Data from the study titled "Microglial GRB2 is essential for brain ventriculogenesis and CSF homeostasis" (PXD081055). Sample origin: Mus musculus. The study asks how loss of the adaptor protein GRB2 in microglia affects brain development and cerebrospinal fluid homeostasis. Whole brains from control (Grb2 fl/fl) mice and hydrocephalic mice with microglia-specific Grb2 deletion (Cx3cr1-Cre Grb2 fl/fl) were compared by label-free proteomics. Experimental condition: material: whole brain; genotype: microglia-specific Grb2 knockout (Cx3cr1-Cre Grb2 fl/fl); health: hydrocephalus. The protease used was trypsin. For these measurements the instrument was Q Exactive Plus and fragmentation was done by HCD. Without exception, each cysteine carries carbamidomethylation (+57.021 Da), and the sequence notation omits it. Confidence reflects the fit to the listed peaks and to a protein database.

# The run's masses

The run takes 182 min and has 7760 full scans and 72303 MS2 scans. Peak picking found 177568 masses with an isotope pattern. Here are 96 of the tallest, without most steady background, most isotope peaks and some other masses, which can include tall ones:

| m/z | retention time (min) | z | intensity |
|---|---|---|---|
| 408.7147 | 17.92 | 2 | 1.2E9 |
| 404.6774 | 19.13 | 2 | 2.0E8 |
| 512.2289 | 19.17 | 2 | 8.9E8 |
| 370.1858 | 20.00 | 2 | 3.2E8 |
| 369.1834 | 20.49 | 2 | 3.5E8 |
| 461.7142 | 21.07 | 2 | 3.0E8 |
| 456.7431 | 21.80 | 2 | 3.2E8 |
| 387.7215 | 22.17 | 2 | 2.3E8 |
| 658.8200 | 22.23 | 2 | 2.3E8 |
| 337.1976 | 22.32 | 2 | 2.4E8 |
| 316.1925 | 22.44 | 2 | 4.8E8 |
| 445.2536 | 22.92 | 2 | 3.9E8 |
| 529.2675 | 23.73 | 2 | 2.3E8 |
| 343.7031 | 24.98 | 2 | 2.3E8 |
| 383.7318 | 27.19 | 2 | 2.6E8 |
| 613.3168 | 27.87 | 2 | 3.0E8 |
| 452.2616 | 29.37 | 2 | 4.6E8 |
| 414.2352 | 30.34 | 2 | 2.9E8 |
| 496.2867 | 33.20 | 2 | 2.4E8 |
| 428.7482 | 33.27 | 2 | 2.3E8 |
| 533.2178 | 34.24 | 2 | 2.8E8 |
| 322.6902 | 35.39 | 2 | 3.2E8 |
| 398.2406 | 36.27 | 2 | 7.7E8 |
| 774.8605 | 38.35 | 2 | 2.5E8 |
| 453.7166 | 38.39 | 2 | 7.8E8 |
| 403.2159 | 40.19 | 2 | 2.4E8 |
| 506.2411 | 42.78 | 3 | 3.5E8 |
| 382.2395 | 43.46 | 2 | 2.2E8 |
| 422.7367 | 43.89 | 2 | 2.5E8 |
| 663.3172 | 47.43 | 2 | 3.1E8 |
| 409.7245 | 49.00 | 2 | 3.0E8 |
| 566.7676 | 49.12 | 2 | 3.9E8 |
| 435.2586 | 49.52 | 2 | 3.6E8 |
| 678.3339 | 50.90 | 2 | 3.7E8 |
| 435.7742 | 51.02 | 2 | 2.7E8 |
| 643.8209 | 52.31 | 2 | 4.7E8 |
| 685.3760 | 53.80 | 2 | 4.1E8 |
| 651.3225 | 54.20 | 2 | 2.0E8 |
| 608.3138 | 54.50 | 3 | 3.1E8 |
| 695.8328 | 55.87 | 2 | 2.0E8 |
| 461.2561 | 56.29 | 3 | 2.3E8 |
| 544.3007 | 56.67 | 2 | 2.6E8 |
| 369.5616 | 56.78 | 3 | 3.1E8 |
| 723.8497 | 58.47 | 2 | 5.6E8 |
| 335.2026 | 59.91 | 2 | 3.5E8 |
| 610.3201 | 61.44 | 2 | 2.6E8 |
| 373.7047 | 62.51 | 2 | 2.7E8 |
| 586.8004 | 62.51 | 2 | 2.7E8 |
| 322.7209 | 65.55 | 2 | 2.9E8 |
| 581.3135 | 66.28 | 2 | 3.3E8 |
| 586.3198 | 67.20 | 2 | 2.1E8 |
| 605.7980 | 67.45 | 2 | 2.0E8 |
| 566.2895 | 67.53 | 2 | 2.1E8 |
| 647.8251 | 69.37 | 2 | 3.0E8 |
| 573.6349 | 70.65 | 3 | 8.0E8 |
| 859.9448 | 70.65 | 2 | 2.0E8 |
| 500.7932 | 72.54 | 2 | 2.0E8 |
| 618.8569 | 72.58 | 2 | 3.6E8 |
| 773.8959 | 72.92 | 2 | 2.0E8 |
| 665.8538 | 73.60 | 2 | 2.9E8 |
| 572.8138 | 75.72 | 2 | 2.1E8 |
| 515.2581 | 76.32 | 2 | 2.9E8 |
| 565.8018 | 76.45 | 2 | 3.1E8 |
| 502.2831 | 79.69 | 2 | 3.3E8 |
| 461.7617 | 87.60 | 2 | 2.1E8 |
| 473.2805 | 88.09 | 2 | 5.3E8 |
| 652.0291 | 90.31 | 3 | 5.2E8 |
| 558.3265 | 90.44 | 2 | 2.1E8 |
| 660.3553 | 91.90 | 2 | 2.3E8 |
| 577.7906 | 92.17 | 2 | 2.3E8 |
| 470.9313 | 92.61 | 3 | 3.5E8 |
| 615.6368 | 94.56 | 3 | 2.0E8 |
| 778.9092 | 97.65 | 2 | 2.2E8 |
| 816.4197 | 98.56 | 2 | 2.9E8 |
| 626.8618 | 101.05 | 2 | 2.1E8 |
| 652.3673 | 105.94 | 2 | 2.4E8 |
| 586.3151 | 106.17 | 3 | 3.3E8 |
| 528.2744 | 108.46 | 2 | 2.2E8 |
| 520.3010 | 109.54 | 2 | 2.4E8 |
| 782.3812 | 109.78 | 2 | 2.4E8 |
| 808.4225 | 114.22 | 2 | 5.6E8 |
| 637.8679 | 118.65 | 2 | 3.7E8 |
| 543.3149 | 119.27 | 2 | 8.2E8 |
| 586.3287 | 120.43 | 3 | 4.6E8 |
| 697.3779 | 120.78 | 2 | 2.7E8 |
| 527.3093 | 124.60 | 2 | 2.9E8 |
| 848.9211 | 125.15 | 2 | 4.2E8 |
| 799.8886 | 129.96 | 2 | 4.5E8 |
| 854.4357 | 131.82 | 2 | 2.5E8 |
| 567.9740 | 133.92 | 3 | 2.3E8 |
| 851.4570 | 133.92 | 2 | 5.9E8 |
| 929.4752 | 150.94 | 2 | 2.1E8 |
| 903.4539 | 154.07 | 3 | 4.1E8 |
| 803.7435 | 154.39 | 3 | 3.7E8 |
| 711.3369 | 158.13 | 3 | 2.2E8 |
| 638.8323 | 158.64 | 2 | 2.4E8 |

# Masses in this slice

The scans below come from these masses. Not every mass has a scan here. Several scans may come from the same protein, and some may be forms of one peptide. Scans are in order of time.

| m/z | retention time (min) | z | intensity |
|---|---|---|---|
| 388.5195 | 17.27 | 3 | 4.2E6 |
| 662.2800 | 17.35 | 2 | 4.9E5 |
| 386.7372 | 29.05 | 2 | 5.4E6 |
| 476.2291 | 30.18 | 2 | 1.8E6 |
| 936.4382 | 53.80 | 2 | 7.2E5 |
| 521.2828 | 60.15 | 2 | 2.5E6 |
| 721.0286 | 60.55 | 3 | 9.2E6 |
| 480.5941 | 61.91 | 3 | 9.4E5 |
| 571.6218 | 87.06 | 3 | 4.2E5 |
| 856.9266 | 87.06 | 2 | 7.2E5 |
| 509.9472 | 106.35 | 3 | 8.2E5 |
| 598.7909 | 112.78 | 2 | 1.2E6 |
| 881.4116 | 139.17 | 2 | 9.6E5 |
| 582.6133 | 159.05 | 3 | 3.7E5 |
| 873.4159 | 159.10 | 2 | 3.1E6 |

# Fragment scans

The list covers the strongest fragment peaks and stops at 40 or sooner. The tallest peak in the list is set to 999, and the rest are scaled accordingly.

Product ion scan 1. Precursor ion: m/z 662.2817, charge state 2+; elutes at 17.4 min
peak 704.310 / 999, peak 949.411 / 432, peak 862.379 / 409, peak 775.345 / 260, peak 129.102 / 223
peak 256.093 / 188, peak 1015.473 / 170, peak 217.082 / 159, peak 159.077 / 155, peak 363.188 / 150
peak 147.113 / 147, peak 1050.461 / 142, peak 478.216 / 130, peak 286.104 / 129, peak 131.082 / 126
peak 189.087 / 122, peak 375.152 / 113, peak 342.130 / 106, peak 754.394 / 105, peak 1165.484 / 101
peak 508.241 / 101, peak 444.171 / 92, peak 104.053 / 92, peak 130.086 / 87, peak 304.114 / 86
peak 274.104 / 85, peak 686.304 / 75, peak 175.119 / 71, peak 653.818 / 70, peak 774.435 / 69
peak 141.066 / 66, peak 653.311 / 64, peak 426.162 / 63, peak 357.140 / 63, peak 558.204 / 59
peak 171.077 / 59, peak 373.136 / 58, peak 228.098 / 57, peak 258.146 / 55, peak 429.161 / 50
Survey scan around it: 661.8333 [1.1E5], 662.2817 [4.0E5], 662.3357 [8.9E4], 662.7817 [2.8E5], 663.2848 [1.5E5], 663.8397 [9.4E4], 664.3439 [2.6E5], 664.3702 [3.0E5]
Candidate: ASDTSSAPEDSEK
Probability: 0.99
Marked peaks: {"147.113": "y1+", "363.188": "y3+", "478.216": "y4+", "704.310": "y6+", "775.345": "y7+", "862.379": "y8+", "949.411": "y9+", "1050.461": "y10+", "1165.484": "y11+", "159.077": "b2+", "274.104": "b3+", "375.152": "b4+", "129.102": "y1-H2O+", "130.086": "y1-NH3+", "258.146": "y2-H2O+", "686.304": "y6-H2O+", "141.066": "b2-H2O+", "256.093": "b3-H2O+", "357.140": "b4-H2O+", "444.171": "b5-H2O+", "131.082": "a2+", "171.077": "internal TS-H2O", "189.087": "internal TS", "217.082": "internal DT", "286.104": "internal SDT-H2O", "304.114": "internal SDT", "342.130": "internal PED", "429.161": "internal PEDS", "558.204": "internal PEDSE"}

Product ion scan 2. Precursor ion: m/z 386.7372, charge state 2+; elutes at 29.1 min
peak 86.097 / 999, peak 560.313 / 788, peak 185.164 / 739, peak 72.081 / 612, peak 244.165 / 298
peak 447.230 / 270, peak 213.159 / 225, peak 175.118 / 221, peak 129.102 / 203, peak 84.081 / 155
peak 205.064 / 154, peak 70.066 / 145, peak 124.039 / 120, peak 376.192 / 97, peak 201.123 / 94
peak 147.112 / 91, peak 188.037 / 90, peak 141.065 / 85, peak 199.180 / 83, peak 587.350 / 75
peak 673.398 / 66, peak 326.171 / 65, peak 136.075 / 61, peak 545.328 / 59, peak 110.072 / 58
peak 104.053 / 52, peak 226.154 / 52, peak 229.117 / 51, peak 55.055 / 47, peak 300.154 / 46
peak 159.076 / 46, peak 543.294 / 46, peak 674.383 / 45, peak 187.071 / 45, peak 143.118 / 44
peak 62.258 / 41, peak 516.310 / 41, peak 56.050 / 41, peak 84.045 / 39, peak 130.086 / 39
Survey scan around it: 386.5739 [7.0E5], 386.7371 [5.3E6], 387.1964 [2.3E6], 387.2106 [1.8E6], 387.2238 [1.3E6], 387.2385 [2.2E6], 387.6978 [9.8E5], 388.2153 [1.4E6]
Candidate: VILASNR
Probability: 0.99
Marked peaks: {"175.118": "y1+", "376.192": "y3+", "447.230": "y4+", "560.313": "y5+", "673.398": "y6+", "213.159": "b2+", "185.164": "a2+", "141.065": "internal AS-H2O", "159.076": "internal AS", "72.081": "imm V", "86.097": "imm L/I"}

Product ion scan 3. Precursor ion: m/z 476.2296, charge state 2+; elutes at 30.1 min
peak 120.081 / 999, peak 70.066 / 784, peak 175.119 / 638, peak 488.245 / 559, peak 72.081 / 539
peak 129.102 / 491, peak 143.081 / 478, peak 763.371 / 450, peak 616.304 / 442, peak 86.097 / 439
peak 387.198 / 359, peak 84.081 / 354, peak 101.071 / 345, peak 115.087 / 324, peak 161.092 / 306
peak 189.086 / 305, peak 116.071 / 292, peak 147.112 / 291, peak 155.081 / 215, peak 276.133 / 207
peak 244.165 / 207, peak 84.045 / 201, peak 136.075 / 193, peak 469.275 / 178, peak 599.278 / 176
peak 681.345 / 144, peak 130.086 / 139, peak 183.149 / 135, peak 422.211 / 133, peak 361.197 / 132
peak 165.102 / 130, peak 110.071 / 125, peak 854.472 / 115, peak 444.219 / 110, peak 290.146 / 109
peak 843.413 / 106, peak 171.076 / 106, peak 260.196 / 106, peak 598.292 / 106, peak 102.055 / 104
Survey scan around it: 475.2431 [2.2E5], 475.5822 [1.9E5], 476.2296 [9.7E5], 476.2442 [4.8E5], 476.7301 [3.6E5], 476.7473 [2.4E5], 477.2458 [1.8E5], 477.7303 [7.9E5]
Candidate: STFQTPDR
Probability: 0.99
Marked peaks: {"175.119": "y1+", "290.146": "y2+", "387.198": "y3+", "488.245": "y4+", "616.304": "y5+", "763.371": "y6+", "189.086": "b2+", "598.292": "y5-H2O+", "599.278": "y5-NH3+", "171.076": "b2-H2O+", "161.092": "a2+", "276.133": "internal FQ", "70.066": "imm P", "84.045": "imm Q-NH3", "101.071": "imm Q", "120.081": "imm F"}

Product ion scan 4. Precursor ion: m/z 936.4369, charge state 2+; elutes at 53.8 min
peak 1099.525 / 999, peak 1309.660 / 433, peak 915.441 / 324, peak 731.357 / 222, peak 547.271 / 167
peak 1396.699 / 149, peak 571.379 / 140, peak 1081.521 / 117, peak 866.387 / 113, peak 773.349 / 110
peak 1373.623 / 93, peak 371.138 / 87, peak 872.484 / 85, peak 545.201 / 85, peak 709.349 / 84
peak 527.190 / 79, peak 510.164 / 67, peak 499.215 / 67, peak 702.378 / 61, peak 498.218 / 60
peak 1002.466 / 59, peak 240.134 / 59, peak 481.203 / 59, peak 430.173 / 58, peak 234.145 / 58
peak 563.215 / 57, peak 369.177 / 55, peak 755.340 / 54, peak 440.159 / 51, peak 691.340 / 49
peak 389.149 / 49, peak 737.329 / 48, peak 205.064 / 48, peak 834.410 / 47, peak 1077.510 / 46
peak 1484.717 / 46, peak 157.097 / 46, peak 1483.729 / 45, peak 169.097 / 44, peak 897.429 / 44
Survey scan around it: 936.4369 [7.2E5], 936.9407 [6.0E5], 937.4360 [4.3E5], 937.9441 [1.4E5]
Candidate: M(+15.99)GPSSSPIPSPSPSPTDSK
Probability: 0.99
Marked peaks: {"234.145": "y2+", "547.271": "y5+", "731.357": "y7+", "915.441": "y9+", "1002.466": "y10+", "1099.525": "y11+", "1309.660": "y13+", "1396.699": "y14+", "1483.729": "y15+", "834.410": "y17++", "205.064": "b2+", "389.149": "b4+", "563.215": "b6+", "773.349": "b8+", "897.429": "y9-H2O+", "1081.521": "y11-H2O+", "371.138": "b4-H2O+", "499.215": "b6-CH4SO+", "545.201": "b6-H2O+", "709.349": "b8-CH4SO+", "755.340": "b8-H2O+", "369.177": "internal PSPS", "498.218": "internal PSPTD"}

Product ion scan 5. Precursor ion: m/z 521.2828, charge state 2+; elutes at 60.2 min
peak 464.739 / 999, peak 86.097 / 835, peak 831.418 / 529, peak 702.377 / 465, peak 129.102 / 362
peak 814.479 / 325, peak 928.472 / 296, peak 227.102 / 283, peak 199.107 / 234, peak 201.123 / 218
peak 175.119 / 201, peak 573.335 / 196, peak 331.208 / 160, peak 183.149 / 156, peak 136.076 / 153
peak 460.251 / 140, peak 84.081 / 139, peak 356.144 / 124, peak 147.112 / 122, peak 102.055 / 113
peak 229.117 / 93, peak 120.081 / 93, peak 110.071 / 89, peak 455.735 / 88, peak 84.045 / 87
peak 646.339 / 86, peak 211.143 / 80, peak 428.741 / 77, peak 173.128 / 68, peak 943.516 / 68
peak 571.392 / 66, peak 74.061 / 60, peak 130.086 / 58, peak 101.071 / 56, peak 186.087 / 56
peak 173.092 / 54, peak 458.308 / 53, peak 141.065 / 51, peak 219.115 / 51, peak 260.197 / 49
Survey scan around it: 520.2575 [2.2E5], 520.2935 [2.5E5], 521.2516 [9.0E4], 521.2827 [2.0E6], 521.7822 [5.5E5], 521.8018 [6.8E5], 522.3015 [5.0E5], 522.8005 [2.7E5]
Candidate: IPEELEGVR
Probability: 0.99
Marked peaks: {"175.119": "y1+", "331.208": "y3+", "460.251": "y4+", "573.335": "y5+", "702.377": "y6+", "831.418": "y7+", "928.472": "y8+", "464.739": "y8++", "211.143": "b2+", "455.735": "y8-H2O++", "183.149": "a2+", "199.107": "internal PE-CO", "227.102": "internal PE", "356.144": "internal PEE", "84.045": "imm E-H2O", "86.097": "imm L/I", "102.055": "imm E"}
Probable co-eluting peptide: VEGGELVIAR (2+, m/z 521.80): b2+ 229.117, y4+ 458.308, y5+ 571.392, y8+ 814.479, y9+ 943.516

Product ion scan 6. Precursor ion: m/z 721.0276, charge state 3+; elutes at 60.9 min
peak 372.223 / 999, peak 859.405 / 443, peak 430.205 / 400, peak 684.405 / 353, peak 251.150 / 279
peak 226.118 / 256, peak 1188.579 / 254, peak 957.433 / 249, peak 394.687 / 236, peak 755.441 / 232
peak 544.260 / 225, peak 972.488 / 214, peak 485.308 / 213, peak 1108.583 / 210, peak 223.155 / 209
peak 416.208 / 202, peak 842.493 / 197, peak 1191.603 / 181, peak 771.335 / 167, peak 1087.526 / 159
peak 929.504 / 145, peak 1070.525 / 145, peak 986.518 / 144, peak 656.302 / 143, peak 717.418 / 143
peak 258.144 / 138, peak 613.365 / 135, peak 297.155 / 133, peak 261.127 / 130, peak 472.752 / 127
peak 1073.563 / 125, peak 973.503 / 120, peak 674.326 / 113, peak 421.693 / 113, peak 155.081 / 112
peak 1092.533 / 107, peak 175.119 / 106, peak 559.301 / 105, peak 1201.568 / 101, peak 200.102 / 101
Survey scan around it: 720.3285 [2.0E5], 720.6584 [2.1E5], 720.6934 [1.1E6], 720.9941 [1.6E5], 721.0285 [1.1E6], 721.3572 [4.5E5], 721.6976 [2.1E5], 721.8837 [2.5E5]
Candidate: unassigned

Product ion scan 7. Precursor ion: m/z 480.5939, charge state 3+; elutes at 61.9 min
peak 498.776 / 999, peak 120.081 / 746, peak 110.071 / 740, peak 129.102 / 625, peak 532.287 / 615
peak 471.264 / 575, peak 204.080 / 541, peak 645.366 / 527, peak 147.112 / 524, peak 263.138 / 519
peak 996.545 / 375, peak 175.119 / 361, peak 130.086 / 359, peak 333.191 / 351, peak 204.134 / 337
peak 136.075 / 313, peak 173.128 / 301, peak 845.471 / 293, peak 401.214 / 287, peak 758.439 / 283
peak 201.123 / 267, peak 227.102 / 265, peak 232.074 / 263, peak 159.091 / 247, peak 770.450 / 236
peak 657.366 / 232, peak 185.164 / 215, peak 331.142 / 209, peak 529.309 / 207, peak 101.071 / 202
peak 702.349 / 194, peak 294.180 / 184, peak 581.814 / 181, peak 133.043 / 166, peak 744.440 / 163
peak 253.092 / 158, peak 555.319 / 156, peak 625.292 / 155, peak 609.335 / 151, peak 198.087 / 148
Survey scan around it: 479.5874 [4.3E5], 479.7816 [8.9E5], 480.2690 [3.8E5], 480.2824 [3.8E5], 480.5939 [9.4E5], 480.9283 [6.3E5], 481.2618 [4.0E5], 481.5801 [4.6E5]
Candidate: CAVLPEIQKPER
Probability: 0.99
Marked peaks: {"175.119": "y1+", "401.214": "y3+", "529.309": "y4+", "657.366": "y5+", "770.450": "y6+", "996.545": "y8+", "498.776": "y8++", "555.319": "y9++", "232.074": "b2+", "331.142": "b3+", "133.043": "a1+", "204.080": "a2+", "101.071": "imm Q"}

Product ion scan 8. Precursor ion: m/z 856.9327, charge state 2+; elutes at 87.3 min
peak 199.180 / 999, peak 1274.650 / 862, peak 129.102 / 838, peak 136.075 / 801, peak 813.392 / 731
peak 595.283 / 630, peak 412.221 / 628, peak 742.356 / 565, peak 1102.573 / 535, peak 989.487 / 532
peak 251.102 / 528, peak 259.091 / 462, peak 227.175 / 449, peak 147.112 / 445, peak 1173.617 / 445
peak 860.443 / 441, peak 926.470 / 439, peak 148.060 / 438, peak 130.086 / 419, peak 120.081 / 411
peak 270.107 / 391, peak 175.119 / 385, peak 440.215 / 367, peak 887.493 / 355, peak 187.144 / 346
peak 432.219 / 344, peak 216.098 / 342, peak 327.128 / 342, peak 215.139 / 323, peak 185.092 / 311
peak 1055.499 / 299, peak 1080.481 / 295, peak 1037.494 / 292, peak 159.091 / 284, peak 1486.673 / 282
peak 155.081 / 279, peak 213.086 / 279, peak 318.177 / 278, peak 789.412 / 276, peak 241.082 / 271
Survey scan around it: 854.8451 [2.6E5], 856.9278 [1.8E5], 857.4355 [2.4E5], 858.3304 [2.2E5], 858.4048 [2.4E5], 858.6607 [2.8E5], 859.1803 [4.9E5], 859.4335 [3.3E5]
Candidate: LITNSEEIAFYNGNK
Probability: 0.90
Marked peaks: {"147.112": "y1+", "318.177": "y3+", "432.219": "y4+", "595.283": "y5+", "742.356": "y6+", "813.392": "y7+", "926.470": "y8+", "1486.673": "y13+", "227.175": "b2+", "129.102": "y1-H2O+", "130.086": "y1-NH3+", "1037.494": "y9-H2O+", "199.180": "a2+", "187.144": "internal IT-CO", "215.139": "internal IT", "216.098": "internal TN", "241.082": "internal EE-H2O", "259.091": "internal EE", "120.081": "imm F", "136.075": "imm Y"}
Probable co-eluting peptide: GPDGLTALEATDNQAIK (2+, m/z 857.44): b2+ 155.081, b3+ 270.107, b4+ 327.128, b5+ 440.215, y7+ 789.412, y8+ 860.443, y9+ 989.487, y10+ 1102.573, y12+ 1274.650

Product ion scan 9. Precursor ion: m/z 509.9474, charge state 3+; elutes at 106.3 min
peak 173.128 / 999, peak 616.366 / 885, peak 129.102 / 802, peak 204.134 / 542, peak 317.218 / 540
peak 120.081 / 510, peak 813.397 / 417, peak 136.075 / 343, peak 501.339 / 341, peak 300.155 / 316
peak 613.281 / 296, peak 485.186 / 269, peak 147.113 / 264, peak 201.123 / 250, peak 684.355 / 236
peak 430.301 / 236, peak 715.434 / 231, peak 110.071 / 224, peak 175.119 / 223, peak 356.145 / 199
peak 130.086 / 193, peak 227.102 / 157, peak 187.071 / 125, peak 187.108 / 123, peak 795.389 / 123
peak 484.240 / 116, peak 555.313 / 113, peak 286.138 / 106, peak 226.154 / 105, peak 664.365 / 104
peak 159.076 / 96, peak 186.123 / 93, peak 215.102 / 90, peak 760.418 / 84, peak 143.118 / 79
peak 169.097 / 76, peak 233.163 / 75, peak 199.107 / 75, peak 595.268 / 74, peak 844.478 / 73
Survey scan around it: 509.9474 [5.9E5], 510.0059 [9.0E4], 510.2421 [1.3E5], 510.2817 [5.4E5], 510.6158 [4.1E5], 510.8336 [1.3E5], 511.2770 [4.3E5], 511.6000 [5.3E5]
Candidate: SLKPEEEVDALLGK
Probability: 0.99
Marked peaks: {"147.113": "y1+", "204.134": "y2+", "317.218": "y3+", "430.301": "y4+", "501.339": "y5+", "616.366": "y6+", "715.434": "y7+", "844.478": "y8+", "664.365": "y12++", "201.123": "b2+", "555.313": "b5+", "684.355": "b6+", "813.397": "b7+", "129.102": "y1-H2O+", "130.086": "y1-NH3+", "186.123": "y2-H2O+", "187.108": "y2-NH3+", "795.389": "b7-H2O+", "173.128": "a2+", "159.076": "internal DA-CO", "187.071": "internal DA", "199.107": "internal PE-CO", "215.102": "internal VD", "226.154": "internal KP", "227.102": "internal PE", "286.138": "internal VDA", "300.155": "internal DAL", "356.145": "internal PEE", "484.240": "internal KPEE", "485.186": "internal PEEE"}

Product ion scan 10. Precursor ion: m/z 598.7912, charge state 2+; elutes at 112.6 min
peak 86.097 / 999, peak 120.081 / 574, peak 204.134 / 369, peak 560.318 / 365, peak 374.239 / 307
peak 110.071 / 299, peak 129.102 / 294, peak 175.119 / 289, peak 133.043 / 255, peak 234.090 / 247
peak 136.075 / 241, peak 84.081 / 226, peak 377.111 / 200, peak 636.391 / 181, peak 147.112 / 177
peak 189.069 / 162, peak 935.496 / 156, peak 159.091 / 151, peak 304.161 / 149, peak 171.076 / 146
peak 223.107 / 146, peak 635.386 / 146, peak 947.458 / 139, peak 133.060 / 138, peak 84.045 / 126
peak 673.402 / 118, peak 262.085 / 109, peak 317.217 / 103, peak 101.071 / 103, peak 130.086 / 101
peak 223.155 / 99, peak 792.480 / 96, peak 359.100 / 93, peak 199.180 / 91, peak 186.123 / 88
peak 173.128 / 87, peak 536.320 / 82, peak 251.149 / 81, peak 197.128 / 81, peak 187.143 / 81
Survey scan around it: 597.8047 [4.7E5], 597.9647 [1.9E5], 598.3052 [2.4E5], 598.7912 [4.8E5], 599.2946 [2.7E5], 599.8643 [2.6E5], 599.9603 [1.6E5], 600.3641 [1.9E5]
Candidate: CTDFIWGIGK
Probability: 0.99
Marked peaks: {"147.112": "y1+", "204.134": "y2+", "317.217": "y3+", "374.239": "y4+", "560.318": "y5+", "673.402": "y6+", "935.496": "y8+", "262.085": "b2+", "377.111": "b3+", "129.102": "y1-H2O+", "130.086": "y1-NH3+", "186.123": "y2-H2O+", "359.100": "b3-H2O+", "133.043": "a1+", "234.090": "a2+", "84.081": "imm K-NH3", "86.097": "imm L/I", "120.081": "imm F", "159.091": "imm W"}

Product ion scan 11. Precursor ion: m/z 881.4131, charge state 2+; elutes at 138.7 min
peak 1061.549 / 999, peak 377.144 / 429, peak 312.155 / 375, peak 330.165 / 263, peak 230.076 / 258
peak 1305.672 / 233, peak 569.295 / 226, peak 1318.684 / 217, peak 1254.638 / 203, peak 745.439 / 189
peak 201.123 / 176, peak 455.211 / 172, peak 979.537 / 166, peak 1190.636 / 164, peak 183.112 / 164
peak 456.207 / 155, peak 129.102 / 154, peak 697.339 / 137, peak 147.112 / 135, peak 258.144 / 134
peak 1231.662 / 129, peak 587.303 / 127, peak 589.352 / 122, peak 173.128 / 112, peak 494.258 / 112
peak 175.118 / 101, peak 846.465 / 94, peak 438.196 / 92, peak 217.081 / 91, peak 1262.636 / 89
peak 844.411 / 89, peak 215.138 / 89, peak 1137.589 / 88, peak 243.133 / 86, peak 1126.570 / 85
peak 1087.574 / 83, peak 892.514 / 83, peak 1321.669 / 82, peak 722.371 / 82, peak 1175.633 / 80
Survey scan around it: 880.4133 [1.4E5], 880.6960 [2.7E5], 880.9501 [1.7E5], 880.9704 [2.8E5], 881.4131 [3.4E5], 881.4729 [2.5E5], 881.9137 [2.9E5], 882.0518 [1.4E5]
Candidate: NDFMGAM(+15.99)SFGVSELLK
Probability: 0.99
Marked peaks: {"147.112": "y1+", "589.352": "y5+", "745.439": "y7+", "892.514": "y8+", "979.537": "y9+", "1126.570": "y10+", "1254.638": "y12+", "230.076": "b2+", "377.144": "b3+", "129.102": "y1-H2O+", "1190.636": "y12-CH4SO+", "1321.669": "y13-CH4SO+", "312.155": "internal SEL-H2O", "330.165": "internal SEL"}

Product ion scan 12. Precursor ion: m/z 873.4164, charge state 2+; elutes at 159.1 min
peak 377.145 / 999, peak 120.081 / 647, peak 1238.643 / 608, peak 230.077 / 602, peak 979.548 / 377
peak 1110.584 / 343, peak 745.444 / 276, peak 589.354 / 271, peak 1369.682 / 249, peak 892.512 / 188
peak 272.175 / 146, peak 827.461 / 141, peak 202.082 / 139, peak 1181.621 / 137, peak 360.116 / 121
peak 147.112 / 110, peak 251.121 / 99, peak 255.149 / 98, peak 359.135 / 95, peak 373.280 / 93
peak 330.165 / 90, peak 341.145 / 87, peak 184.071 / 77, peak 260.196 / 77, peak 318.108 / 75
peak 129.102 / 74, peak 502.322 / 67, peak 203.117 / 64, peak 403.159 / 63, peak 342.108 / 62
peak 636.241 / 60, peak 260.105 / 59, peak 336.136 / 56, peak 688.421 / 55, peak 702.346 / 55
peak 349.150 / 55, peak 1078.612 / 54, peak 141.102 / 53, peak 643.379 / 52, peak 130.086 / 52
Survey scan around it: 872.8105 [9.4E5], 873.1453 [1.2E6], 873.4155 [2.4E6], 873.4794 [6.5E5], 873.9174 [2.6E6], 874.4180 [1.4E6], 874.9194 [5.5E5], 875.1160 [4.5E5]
Against scan 11, the neutral mass is about 15.99 Da lighter. The peaks in common include that scan's b2+, b3+, y1+, y5+, y7+, y8+ and y9+. Moved by the same mass: that scan's y10+ to 1110.584, y12+ to 1238.643.
Candidate: NDFMGAMSFGVSELLK
Probability: 0.99
Marked peaks: {"147.112": "y1+", "260.196": "y2+", "373.280": "y3+", "502.322": "y4+", "589.354": "y5+", "688.421": "y6+", "745.444": "y7+", "892.512": "y8+", "979.548": "y9+", "1110.584": "y10+", "1181.621": "y11+", "1238.643": "y12+", "1369.682": "y13+", "230.077": "b2+", "377.145": "b3+", "636.241": "b6+", "129.102": "y1-H2O+", "130.086": "y1-NH3+", "359.135": "b3-H2O+", "360.116": "b3-NH3+", "202.082": "a2+", "349.150": "a3+", "260.105": "internal MGA", "330.165": "internal SEL", "336.136": "internal FMG", "120.081": "imm F"}

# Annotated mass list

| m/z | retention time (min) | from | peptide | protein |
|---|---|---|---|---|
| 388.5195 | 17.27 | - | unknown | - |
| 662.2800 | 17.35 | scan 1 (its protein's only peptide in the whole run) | ASDTSSAPEDSEK | Slc20a2 (rests on one peptide) |
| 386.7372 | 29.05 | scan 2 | VILASNR | Sec61a2 (or a close relative) |
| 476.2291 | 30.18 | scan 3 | STFQTPDR | Prkcg |
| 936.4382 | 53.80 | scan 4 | M(+15.99)GPSSSPIPSPSPSPTDSK | Prkcg |
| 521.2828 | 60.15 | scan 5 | IPEELEGVR | Pi4ka |
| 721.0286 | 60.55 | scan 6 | unknown | - |
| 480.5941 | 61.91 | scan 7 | CAVLPEIQKPER | Sec61a2 |
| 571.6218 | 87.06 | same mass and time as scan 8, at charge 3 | LITNSEEIAFYNGNK | Abcd3 |
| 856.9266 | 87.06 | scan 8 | LITNSEEIAFYNGNK | Abcd3 |
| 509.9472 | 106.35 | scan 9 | SLKPEEEVDALLGK | Syt2 |
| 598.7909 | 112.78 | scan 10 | CTDFIWGIGK | Prkcg |
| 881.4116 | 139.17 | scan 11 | NDFMGAM(+15.99)SFGVSELLK | Prkcg |
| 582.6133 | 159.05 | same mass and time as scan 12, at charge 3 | NDFMGAMSFGVSELLK | Prkcg |
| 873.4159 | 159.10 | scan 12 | NDFMGAMSFGVSELLK | Prkcg |

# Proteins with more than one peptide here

- Scans 2 and 7: 2 peptides of Protein transport protein Sec61 subunit alpha isoform 2 (Sec61a2, Q9JLR1). These scans cover residues 13-24 and 67-73 of its 476 residues. 1 of the peptides could also come from a close relative.
- Scans 3, 4, 10, 11 and 12: 4 peptides of Protein kinase C gamma type (Prkcg, P63318). These scans cover residues 52-61, 253-268, 317-335 and 422-429 of its 697 residues.